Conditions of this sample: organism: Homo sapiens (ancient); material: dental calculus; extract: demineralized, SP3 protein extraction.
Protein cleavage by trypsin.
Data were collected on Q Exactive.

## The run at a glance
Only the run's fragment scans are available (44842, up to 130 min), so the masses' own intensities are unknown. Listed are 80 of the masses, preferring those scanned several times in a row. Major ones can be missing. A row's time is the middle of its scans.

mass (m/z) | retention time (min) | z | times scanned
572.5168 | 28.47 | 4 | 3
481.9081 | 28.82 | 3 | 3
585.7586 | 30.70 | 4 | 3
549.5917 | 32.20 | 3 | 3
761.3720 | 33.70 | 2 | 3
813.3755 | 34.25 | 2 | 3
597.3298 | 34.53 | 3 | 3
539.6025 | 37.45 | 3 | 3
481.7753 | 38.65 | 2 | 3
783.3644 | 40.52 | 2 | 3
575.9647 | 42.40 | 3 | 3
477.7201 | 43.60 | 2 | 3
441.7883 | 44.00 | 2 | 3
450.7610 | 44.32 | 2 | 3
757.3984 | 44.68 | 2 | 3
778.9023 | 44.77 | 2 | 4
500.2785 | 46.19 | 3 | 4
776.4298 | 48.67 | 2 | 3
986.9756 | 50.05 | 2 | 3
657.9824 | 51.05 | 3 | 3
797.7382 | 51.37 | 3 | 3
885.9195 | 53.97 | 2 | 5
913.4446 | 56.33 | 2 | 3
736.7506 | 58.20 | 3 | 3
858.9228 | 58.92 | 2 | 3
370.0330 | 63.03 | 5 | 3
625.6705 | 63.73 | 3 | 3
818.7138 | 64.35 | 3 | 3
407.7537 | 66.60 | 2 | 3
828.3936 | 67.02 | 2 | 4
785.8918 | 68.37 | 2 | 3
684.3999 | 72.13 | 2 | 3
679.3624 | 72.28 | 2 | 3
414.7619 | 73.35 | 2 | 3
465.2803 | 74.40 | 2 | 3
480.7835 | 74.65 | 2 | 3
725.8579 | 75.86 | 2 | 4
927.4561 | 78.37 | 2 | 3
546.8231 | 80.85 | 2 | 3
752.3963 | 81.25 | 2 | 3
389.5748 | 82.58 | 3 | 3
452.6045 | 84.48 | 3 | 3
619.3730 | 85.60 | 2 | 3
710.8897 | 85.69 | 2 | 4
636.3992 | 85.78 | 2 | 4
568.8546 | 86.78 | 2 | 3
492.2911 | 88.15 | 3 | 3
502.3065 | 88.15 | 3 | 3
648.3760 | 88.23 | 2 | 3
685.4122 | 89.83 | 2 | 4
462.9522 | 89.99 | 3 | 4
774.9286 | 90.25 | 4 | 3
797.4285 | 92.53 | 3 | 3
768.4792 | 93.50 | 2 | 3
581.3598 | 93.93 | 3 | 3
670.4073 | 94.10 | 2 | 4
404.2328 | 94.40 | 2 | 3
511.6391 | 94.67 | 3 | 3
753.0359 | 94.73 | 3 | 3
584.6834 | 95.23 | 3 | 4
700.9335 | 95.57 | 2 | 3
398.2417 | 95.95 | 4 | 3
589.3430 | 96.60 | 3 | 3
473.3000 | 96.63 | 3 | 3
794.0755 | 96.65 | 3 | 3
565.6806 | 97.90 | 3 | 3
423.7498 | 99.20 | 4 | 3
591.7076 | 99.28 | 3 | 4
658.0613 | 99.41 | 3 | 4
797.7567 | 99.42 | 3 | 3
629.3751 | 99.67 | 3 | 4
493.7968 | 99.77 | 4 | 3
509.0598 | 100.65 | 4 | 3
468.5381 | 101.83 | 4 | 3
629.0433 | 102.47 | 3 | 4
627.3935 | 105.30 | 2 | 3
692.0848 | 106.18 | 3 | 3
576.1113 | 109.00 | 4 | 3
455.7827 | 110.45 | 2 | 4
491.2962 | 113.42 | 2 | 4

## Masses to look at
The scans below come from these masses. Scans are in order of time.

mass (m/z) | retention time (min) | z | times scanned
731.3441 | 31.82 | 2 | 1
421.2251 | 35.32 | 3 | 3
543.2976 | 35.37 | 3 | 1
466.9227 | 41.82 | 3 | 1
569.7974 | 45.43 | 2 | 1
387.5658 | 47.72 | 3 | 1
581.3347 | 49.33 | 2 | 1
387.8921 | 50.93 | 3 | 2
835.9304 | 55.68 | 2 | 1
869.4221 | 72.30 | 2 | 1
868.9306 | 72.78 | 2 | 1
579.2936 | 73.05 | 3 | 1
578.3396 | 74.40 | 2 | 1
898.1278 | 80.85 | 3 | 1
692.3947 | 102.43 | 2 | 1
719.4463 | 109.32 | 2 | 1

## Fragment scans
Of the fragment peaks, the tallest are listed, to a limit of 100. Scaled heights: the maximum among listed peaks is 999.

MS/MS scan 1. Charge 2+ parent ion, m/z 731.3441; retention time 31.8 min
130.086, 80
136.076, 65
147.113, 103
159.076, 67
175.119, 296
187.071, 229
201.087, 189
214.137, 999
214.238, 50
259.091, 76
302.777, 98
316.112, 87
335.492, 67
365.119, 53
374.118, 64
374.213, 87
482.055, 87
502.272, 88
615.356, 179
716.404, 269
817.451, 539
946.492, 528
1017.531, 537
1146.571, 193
Putative IDs:
  ADEEAETTLQQAR: 0.99
Peak identities: y7 = 817.451, y9 = 1017.531, y8 = 946.492, y1 = 175.119, y6 = 716.404, b2 = 187.071, y10 = 1146.571, internal EA = 201.087, y5 = 615.356, y4 = 502.272, b3 = 316.112, y3 = 374.213, internal EE = 259.091, a2 = 159.076, internal DEE = 374.118

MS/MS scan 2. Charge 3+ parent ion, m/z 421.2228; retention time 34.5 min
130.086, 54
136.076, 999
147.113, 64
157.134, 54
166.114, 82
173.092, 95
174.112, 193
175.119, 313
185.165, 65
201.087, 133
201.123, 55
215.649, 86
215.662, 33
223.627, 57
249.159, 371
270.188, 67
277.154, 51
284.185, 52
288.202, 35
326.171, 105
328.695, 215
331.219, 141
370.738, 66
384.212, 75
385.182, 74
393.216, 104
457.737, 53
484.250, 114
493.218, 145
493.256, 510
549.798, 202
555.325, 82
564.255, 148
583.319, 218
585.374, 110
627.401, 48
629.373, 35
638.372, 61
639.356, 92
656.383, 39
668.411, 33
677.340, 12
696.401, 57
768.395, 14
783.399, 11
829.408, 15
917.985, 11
Putative IDs:
  YLAEEPIN[Deamidated]RR: 0.99
Peak identities: imm Y = 136.076, y8^2 = 493.256, a2 = 249.159, y1 = 175.119, y5^2 = 328.695, y9^2 = 549.798, y2 = 331.219, internal AE = 201.087, y8-18^2 = 484.250, internal PIN[Deamidated] = 326.171, y6^2 = 393.216, internal AE-28 = 173.092, y5-17 = 639.356, y2^2 = 166.114, y6-18^2 = 384.212, y3^2 = 223.627, y7^2 = 457.737, b2 = 277.154, y5 = 656.383, y6-17 = 768.395

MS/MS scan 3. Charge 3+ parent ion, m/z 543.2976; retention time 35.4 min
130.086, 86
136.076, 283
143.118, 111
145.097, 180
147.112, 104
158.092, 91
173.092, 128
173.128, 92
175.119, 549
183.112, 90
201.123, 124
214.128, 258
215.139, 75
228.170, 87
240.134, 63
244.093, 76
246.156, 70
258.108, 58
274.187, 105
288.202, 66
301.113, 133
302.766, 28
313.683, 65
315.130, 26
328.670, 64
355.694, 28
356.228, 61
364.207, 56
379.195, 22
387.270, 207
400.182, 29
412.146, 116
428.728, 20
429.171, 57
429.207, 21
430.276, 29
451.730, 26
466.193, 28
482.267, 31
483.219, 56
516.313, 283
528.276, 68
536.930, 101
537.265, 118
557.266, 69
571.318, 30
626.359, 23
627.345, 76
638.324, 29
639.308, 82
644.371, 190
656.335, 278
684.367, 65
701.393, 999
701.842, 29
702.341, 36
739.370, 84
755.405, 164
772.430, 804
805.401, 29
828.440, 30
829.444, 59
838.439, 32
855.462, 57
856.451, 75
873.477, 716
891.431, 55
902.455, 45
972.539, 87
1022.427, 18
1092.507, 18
Putative IDs:
  ADLEQVVTALEAAAAR: 0.85
  other: 0.15
Peak identities: y7 = 701.393, y8 = 772.430, y9 = 873.477, y1 = 175.119, b6 = 656.335, internal TA-28 = 145.097, b7 = 755.405, internal TA = 173.092, internal VT = 201.123, internal VT-28 = 173.128, y1-17 = 158.092, internal VT-18 = 183.112, y10 = 972.539, b6-17 = 639.308, b8 = 856.451, y2 = 246.156, b5 = 557.266, y7-17 = 684.367, internal EQ = 258.108, y9-18 = 855.462, b8-18 = 838.439, a8 = 828.440, b6-18 = 638.324, y9-17^2 = 428.728

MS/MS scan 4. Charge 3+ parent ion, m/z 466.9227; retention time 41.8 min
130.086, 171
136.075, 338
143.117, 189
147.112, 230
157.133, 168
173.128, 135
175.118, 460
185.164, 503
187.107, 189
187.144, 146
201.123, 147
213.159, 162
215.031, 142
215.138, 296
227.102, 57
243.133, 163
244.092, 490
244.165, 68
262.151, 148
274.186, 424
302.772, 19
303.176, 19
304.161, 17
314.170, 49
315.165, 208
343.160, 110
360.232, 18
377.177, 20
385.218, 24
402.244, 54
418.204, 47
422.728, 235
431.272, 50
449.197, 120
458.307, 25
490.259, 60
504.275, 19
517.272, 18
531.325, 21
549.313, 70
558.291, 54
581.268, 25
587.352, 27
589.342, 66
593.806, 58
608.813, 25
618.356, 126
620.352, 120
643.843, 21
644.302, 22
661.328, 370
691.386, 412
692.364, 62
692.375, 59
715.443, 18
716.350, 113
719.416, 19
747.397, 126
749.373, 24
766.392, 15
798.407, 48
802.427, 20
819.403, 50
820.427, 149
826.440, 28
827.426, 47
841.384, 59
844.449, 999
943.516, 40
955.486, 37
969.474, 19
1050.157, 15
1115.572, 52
Putative IDs:
  IVAGDVPESLRDK: 0.99
Peak identities: y7 = 844.449, a2 = 185.164, internal AGD = 244.092, y7^2 = 422.728, y1 = 147.112, y1-17 = 130.086, b2 = 213.159, y5 = 618.356, y6 = 747.397, internal VAGD = 343.160, y11^2 = 593.806, y10^2 = 558.291, y10 = 1115.572, y7-17 = 827.426, y8 = 943.516, y7-18 = 826.440, internal LRD = 385.218, y4 = 531.325

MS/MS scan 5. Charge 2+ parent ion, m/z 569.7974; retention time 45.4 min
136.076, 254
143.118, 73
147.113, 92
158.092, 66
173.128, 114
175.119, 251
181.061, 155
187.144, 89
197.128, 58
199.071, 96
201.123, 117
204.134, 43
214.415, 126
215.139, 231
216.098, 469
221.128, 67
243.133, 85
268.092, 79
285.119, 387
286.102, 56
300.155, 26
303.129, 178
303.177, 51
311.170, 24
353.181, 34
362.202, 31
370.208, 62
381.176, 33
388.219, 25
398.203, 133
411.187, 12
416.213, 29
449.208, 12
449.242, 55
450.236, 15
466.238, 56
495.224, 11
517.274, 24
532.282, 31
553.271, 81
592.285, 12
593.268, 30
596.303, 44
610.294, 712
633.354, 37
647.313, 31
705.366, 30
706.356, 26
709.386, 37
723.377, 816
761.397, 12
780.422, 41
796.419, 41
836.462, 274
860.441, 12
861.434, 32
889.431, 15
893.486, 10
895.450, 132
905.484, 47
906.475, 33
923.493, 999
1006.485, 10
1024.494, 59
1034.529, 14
Putative IDs:
  SQSILGSYGAR: 0.99
Peak identities: y9 = 923.493, y7 = 723.377, y6 = 610.294, b2 = 216.098, b3-18 = 285.119, y8 = 836.462, imm Y = 136.076, y1 = 175.119, b3 = 303.129, b4-18 = 398.203, internal SI = 201.123, internal SI-28 = 173.128, b2-17 = 199.071, y5 = 553.271, y1-17 = 158.092, b3-17 = 286.102, y4 = 466.238, y3 = 303.177, y9-18 = 905.484, y7-18 = 705.366, y6-17 = 593.268, b4 = 416.213, y7-17 = 706.356, a4 = 388.219, y10-18^2 = 517.274, y10-17 = 1034.529, y6-18 = 592.285

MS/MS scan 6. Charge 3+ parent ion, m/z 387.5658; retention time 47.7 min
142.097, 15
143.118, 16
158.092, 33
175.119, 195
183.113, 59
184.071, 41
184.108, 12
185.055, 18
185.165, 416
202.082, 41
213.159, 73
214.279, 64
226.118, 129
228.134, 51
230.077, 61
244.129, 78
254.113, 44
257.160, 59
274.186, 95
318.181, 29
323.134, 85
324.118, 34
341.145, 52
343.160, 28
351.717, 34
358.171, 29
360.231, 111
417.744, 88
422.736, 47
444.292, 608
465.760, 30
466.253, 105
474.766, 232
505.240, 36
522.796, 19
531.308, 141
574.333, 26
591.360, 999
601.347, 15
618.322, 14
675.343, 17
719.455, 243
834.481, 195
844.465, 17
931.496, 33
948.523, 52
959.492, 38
Putative IDs:
  VLNDKFGIVR: 0.99
Peak identities: y5 = 591.360, y4 = 444.292, a2 = 185.165, y6 = 719.455, y8^2 = 474.766, y7 = 834.481, y1 = 175.119, y9^2 = 531.308, y6^2 = 360.231, y8-17^2 = 466.253, y2 = 274.186, y7^2 = 417.744, internal DK = 244.129, b2 = 213.159, internal ND = 230.077, y2-17 = 257.160, y8 = 948.523, internal LN = 228.134, internal ND-28 = 202.082, internal NDKF = 505.240, y6-17^2 = 351.717, y1-17 = 158.092, y8-17 = 931.496, y8-18^2 = 465.760, internal FGI = 318.181, internal NDK = 358.171, internal LND = 343.160, y5-17 = 574.333, y9-17^2 = 522.796

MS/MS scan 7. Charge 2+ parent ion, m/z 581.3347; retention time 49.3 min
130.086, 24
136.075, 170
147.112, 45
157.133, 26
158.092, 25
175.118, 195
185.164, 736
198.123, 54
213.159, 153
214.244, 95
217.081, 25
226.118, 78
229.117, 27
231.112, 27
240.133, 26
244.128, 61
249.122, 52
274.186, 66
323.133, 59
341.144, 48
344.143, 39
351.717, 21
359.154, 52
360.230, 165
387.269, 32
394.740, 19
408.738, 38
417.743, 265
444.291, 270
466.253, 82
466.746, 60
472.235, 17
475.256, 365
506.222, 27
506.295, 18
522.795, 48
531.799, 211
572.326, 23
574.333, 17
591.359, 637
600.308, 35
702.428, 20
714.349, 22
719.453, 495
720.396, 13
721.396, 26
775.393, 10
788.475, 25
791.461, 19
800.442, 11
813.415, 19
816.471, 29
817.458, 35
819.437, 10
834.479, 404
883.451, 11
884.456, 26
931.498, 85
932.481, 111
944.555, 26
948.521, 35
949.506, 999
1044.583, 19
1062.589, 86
Relative to scan 6, this peptide measures about 0.98 Da heavier. Shared peaks include scan 6's y1, y2, y4, y5, y6, y6^2, y7 and y7^2. Shifted by that mass, divided by the ion's charge: scan 6's y8 to 949.506, y8^2 to 475.256, y9^2 to 531.799.
Putative IDs:
  VLN[Deamidated]DKFGIVR: 0.99
Peak identities: y8 = 949.506, a2 = 185.164, y5 = 591.359, y6 = 719.453, y7 = 834.479, y8^2 = 475.256, y4 = 444.291, y7^2 = 417.743, y9^2 = 531.799, y1 = 175.118, y6^2 = 360.230, b2 = 213.159, y8-17 = 932.481, y9 = 1062.589, y8-18 = 931.498, y8-18^2 = 466.253, y2 = 274.186, internal DK = 244.128, y8-17^2 = 466.746, internal N[Deamidated]DK = 359.154, y9-18^2 = 522.795, internal LN[Deamidated]D = 344.143, y7-18^2 = 408.738, y7-17 = 817.458, y3 = 387.269, y7-18 = 816.471, internal LN[Deamidated] = 229.117, internal N[Deamidated]DKF = 506.222, y1-17 = 158.092, precursor-18^2 = 572.326, y6-17^2 = 351.717, y6-17 = 702.428, y9-18 = 1044.583, internal LN[Deamidated]DK = 472.235, y5-17 = 574.333, b7 = 775.393

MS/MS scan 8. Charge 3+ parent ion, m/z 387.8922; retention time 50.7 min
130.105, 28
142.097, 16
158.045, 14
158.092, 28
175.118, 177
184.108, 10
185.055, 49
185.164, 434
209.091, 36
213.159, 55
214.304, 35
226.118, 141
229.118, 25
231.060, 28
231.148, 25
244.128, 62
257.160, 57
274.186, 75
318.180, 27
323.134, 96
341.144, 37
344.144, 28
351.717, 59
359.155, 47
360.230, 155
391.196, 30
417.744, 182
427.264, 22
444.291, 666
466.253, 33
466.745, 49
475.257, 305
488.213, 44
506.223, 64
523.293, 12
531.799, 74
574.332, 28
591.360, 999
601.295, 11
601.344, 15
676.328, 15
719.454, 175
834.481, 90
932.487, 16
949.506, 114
Same neutral mass as scan 7, at another charge. Recurring here: scan 7's y5, y6, y6^2, y7, y7^2, y8, y8^2 and y9^2.
Putative IDs:
  VLN[Deamidated]DKFGIVR: 0.99
Peak identities: y5 = 591.360, y4 = 444.291, a2 = 185.164, y8^2 = 475.257, y7^2 = 417.744, y1 = 175.118, y6 = 719.454, y6^2 = 360.230, y8 = 949.506, y7 = 834.481, y2 = 274.186, y9^2 = 531.799, internal N[Deamidated]DKF = 506.223, internal DK = 244.128, y6-17^2 = 351.717, y2-17 = 257.160, b2 = 213.159, y8-17^2 = 466.745, internal N[Deamidated]DK = 359.155, y8-18^2 = 466.253, internal DKF = 391.196, internal N[Deamidated]D = 231.060, internal LN[Deamidated]D = 344.144, y5-17 = 574.332, y1-17 = 158.092, internal FGI = 318.180, internal LN[Deamidated] = 229.118, y4-17 = 427.264, y8-17 = 932.487

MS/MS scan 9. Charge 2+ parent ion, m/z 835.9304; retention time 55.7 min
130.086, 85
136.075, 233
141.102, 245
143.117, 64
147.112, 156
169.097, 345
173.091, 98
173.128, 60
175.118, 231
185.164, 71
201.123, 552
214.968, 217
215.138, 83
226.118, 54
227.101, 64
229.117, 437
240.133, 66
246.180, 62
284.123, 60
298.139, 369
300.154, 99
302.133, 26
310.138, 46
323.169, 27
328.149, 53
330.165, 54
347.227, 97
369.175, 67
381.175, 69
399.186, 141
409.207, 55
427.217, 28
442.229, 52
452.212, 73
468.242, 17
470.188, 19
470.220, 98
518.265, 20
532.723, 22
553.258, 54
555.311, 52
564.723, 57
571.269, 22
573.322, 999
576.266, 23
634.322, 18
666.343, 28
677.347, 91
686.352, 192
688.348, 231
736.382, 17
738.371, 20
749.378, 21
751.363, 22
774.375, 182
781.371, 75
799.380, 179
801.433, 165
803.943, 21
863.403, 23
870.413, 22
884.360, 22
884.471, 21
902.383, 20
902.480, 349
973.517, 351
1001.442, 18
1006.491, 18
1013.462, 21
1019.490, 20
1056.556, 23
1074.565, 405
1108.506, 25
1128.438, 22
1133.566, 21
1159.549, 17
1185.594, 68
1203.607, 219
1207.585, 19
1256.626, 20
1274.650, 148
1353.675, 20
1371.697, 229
Putative IDs:
  DLAPAETATLDPETVK: 0.99
Peak identities: y5 = 573.322, a2 = 201.123, b2 = 229.117, y10 = 1074.565, internal PAE = 298.139, y9 = 973.517, y8 = 902.480, internal AP = 169.097, internal AP-28 = 141.102, y6 = 688.348, y13 = 1371.697, y11 = 1203.607, y13^2 = 686.352, y7 = 801.433, y1 = 147.112, y12 = 1274.650, internal PAET = 399.186, b3 = 300.154, internal PAETA = 470.220, internal TA = 173.091, y3 = 347.227, y13-18^2 = 677.347, y1-17 = 130.086, internal TL = 215.138, y11-18 = 1185.594, internal APAE = 369.175, internal APA = 240.133, internal PE = 227.101, y2 = 246.180, internal AET-18 = 284.123, internal TLD = 330.165, internal PET = 328.149, y5-18 = 555.311, internal PET-18 = 310.138, internal TLDP = 427.217, internal AET = 302.133, y10-18 = 1056.556, internal PAETAT = 571.269, b8-18 = 751.363, b9 = 870.413, y8-18 = 884.471, y13-18 = 1353.675, y12-18 = 1256.626, b5 = 468.242

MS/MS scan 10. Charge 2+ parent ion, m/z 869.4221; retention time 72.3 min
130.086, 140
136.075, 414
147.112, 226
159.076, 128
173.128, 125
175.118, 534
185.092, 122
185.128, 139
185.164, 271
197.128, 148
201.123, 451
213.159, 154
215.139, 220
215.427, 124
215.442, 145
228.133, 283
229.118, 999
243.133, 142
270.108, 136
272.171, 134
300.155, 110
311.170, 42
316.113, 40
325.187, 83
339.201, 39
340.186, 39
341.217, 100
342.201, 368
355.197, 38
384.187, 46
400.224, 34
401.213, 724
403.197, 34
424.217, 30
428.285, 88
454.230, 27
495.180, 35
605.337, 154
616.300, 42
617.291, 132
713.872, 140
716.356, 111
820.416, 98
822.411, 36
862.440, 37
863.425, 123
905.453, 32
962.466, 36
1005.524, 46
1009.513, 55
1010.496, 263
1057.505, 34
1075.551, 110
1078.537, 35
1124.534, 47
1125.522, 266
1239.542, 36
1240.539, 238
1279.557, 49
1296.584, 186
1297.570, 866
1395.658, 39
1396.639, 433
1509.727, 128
Putative IDs:
  VQ[Deamidated]LVGDDFFVTN[Deamidated]PER: 0.50
  VQ[Deamidated]IVGDDFFVTN[Deamidated]PER: 0.50
Peak identities for the leading candidate: b2 = 229.118, y11 = 1297.570, y3 = 401.213, y1 = 175.118, a2 = 201.123, y12 = 1396.639, b3 = 342.201, internal LV-28 = 185.164, y9 = 1125.522, y8 = 1010.496, y10 = 1240.539, internal Q[Deamidated]L-28 = 215.139, internal LV = 213.159, internal Q[Deamidated]L = 243.133, y5 = 617.291, y13 = 1509.727, y7 = 863.425, y6 = 716.356, y11-18 = 1279.557, y3-17 = 384.187

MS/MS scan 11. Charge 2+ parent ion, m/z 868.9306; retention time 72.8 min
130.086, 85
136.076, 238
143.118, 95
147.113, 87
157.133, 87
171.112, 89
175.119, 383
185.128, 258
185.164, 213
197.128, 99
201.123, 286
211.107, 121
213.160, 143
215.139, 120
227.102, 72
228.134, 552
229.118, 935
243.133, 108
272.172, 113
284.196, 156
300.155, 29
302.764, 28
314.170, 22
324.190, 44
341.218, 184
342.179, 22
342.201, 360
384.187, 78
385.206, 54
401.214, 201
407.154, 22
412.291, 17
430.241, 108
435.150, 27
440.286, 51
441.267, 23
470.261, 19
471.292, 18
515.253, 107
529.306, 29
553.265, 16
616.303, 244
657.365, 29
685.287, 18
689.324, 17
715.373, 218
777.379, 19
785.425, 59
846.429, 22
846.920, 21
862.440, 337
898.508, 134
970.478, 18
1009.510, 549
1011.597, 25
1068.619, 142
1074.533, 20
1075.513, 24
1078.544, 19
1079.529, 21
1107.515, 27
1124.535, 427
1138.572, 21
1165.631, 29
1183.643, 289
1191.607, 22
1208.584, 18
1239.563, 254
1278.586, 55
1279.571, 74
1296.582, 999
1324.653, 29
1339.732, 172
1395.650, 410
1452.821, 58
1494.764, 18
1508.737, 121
Putative IDs:
  VQLVGDDFFVTNPER at M+1: 0.50
  VQ[Deamidated]LVGDDFFVTNPER: 0.20
  VQ[Deamidated]IVGDDFFVTNPER: 0.20
Peak identities for the leading candidate: y11 = 1296.582, b2 = 228.134, y8 = 1009.510, y9 = 1124.535, y12 = 1395.650, y1 = 175.119, y7 = 862.440, internal VT = 201.123, y10 = 1239.563, y5 = 616.303, y6 = 715.373, internal LV-28 = 185.164, y3 = 401.214, b3 = 341.218, internal LV = 213.160, y13 = 1508.737, b2-17 = 211.107, y4 = 515.253, y3-17 = 384.187, internal PE = 227.102, internal LVGD = 385.206, b4 = 440.286, b3-17 = 324.190, y9-17 = 1107.515, internal GDDF = 435.150, a4 = 412.291, y12-18^2 = 689.324

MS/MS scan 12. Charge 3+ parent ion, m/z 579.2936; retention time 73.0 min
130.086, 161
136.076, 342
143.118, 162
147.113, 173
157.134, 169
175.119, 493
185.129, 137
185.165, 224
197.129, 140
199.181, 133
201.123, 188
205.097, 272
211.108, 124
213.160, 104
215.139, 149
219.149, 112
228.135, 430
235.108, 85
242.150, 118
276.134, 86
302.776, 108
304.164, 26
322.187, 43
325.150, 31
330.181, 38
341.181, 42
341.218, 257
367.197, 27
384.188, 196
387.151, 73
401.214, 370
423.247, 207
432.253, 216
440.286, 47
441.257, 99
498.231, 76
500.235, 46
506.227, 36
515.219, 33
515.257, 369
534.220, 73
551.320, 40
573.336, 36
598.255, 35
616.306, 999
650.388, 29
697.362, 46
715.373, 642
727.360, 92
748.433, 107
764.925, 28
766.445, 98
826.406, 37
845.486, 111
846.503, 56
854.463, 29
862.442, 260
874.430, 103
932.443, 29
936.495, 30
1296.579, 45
Putative IDs:
  VQLVGDDFFVTNPER: 0.50
  VQIVGDDFFVTNPER: 0.50
Peak identities for the leading candidate: y5 = 616.306, y6 = 715.373, y1 = 175.119, b2 = 228.135, y3 = 401.214, y4 = 515.257, y7 = 862.442, b3 = 341.218, internal LV-28 = 185.165, y3-17 = 384.188, internal VT = 201.123, b2-17 = 211.108, internal QL = 242.150, internal LV = 213.160, b8 = 874.430, b7 = 727.360, y4-17 = 498.231, internal VGDD = 387.151, b4 = 440.286, y6-18 = 697.362, y11 = 1296.579, y2 = 304.164

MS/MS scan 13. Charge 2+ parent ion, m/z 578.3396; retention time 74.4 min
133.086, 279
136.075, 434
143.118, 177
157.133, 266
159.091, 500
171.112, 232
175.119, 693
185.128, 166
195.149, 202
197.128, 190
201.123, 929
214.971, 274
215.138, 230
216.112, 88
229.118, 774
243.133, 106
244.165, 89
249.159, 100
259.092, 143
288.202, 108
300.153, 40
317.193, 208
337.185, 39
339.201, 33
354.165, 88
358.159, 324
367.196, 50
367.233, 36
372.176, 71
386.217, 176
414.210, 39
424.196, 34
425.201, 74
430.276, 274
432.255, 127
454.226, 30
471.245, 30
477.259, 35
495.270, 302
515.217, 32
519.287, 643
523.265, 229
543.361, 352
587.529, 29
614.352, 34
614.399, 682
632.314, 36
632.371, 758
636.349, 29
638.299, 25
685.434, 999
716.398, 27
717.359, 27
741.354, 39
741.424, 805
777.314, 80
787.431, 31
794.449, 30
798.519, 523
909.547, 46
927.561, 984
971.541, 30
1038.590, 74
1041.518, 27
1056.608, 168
Putative IDs:
  DLELAIGGVLR: 0.85
  other: 0.15
Peak identities: y7 = 685.434, y9 = 927.561, a2 = 201.123, b2 = 229.118, y1 = 175.119, y6 = 614.399, y8 = 798.519, b3 = 358.159, internal LA-28 = 157.133, internal IG = 171.112, internal LE-28 = 215.138, internal IG-28 = 143.118, internal LA = 185.128, y2 = 288.202, internal LE = 243.133, y9-18 = 909.547, b4 = 471.245

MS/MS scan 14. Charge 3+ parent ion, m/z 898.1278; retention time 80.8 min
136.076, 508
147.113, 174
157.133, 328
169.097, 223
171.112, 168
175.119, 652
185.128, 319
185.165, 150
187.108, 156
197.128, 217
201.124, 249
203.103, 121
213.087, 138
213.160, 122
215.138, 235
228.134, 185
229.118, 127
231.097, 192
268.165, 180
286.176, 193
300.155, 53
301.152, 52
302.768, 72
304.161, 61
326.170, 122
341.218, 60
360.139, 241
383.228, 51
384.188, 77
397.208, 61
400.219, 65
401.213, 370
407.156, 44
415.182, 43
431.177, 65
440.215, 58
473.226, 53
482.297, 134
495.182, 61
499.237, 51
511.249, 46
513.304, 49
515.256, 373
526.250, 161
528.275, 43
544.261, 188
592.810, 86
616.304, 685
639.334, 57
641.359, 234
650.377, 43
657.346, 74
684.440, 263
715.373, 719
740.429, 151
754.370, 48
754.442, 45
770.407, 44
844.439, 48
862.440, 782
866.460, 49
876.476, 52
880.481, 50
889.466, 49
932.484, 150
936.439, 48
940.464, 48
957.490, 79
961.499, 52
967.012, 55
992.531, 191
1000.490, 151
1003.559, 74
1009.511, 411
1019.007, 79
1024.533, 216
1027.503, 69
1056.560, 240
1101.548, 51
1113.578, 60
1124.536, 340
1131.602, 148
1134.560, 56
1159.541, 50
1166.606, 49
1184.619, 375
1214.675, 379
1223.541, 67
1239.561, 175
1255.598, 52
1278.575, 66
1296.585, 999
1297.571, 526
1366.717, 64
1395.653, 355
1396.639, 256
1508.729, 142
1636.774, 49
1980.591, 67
Putative IDs:
  ALTEEIGDKVQIVGDDFFVTNPER: 0.90
Peak identities: y11 = 1296.585, y7 = 862.440, y6 = 715.373, y5 = 616.304, y1 = 175.119, y8 = 1009.511, b11 = 1184.619, y4 = 515.256, y3 = 401.213, y12 = 1395.653, y9 = 1124.536, a2 = 157.133, b2 = 185.128, internal VT = 201.124, internal TEE = 360.139, b10 = 1056.560, internal LT = 215.138, internal LT-18 = 197.128, b3 = 286.176, internal TE = 231.097, b5 = 544.261, internal VQ = 228.134, b3-18 = 268.165, y10 = 1239.561, internal IG = 171.112, b5-18 = 526.250, internal IV-28 = 185.165, y16^2 = 932.484, y13 = 1508.729, internal TE-18 = 213.087, internal IV = 213.160, internal TE-28 = 203.103, b11^2 = 592.810, b9 = 957.490, y3-17 = 384.188, b6 = 657.346, y11-18 = 1278.575, internal GDKV = 400.219, y2 = 304.161, b4-18 = 397.208, internal VQI = 341.218, b6-18 = 639.334, internal EIG = 300.155, internal LTEE = 473.226, internal GDK = 301.152, b11-18 = 1166.606, b9-17 = 940.464, internal EIGD = 415.182

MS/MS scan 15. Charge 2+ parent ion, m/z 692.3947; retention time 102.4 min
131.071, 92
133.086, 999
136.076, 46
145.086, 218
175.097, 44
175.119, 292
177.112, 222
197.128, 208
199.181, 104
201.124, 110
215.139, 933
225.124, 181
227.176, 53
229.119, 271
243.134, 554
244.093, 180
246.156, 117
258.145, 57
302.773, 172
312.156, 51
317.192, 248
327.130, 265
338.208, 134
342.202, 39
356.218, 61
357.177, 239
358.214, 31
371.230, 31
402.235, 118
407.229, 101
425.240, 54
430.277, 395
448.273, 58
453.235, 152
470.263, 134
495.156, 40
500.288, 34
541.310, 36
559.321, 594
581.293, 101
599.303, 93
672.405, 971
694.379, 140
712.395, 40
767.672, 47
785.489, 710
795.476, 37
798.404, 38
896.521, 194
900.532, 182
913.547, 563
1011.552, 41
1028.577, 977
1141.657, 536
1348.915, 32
Putative IDs:
  ELLDQLLELAAR: 0.99
Peak identities: y9 = 1028.577, y6 = 672.405, a2 = 215.139, y7 = 785.489, y5 = 559.321, y8 = 913.547, b2 = 243.134, y10 = 1141.657, y4 = 430.277, y1 = 175.119, internal LD = 229.119, y3 = 317.192, internal LDQ = 357.177, y8-17 = 896.521, b2-18 = 225.124, internal DQ = 244.093, b4-18 = 453.235, b6-18 = 694.379, b3-18 = 338.208, internal LLDQ = 470.263, y2 = 246.156, internal LD-28 = 201.124, internal LL-28 = 199.181, b5-18 = 581.293, b5 = 599.303, b3 = 356.218, y8-18^2 = 448.273, internal LL = 227.176, y9-17 = 1011.552, b6 = 712.395, internal LLD = 342.202, y5-18 = 541.310

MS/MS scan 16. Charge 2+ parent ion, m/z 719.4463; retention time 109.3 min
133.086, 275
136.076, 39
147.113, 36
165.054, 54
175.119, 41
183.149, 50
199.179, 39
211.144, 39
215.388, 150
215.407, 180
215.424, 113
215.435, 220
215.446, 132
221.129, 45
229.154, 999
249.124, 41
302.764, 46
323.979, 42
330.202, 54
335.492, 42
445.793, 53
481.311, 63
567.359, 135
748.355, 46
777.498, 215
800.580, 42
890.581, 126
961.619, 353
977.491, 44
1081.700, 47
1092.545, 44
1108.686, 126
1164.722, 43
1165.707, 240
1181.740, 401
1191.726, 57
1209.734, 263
Putative IDs:
  LRSPLPLLAFTPL: 0.50
  LRSPIPLLAFTPL: 0.50
Peak identities for the leading candidate: y2 = 229.154, a11 = 1181.740, b9 = 961.619, b11 = 1209.734, b7 = 777.498, b5 = 567.359, b8 = 890.581, b10 = 1108.686, b9^2 = 481.311, b11-18 = 1191.726, y3 = 330.202, b8^2 = 445.793, internal FT-28 = 221.129, internal FT = 249.124, y2-18 = 211.144

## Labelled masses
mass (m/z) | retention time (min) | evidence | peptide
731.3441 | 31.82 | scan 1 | ADEEAETTLQQAR
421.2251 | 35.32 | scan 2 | YLAEEPIN[Deamidated]RR
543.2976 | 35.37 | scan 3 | ADLEQVVTALEAAAAR
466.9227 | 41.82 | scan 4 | IVAGDVPESLRDK
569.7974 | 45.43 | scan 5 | SQSILGSYGAR
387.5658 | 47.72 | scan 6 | VLNDKFGIVR
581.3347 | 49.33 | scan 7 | VLN[Deamidated]DKFGIVR
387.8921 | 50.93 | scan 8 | VLN[Deamidated]DKFGIVR
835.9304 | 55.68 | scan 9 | DLAPAETATLDPETVK
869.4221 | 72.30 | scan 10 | VQ[Deamidated]LVGDDFFVTN[Deamidated]PER (I or L uncertain)
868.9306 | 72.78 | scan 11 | VQLVGDDFFVTNPER at M+1 (I or L uncertain)
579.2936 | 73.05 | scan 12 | VQLVGDDFFVTNPER (I or L uncertain)
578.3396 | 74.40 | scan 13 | DLELAIGGVLR
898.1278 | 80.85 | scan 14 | ALTEEIGDKVQIVGDDFFVTNPER
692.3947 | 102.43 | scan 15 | ELLDQLLELAAR
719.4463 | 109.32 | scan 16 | LRSPLPLLAFTPL (I or L uncertain)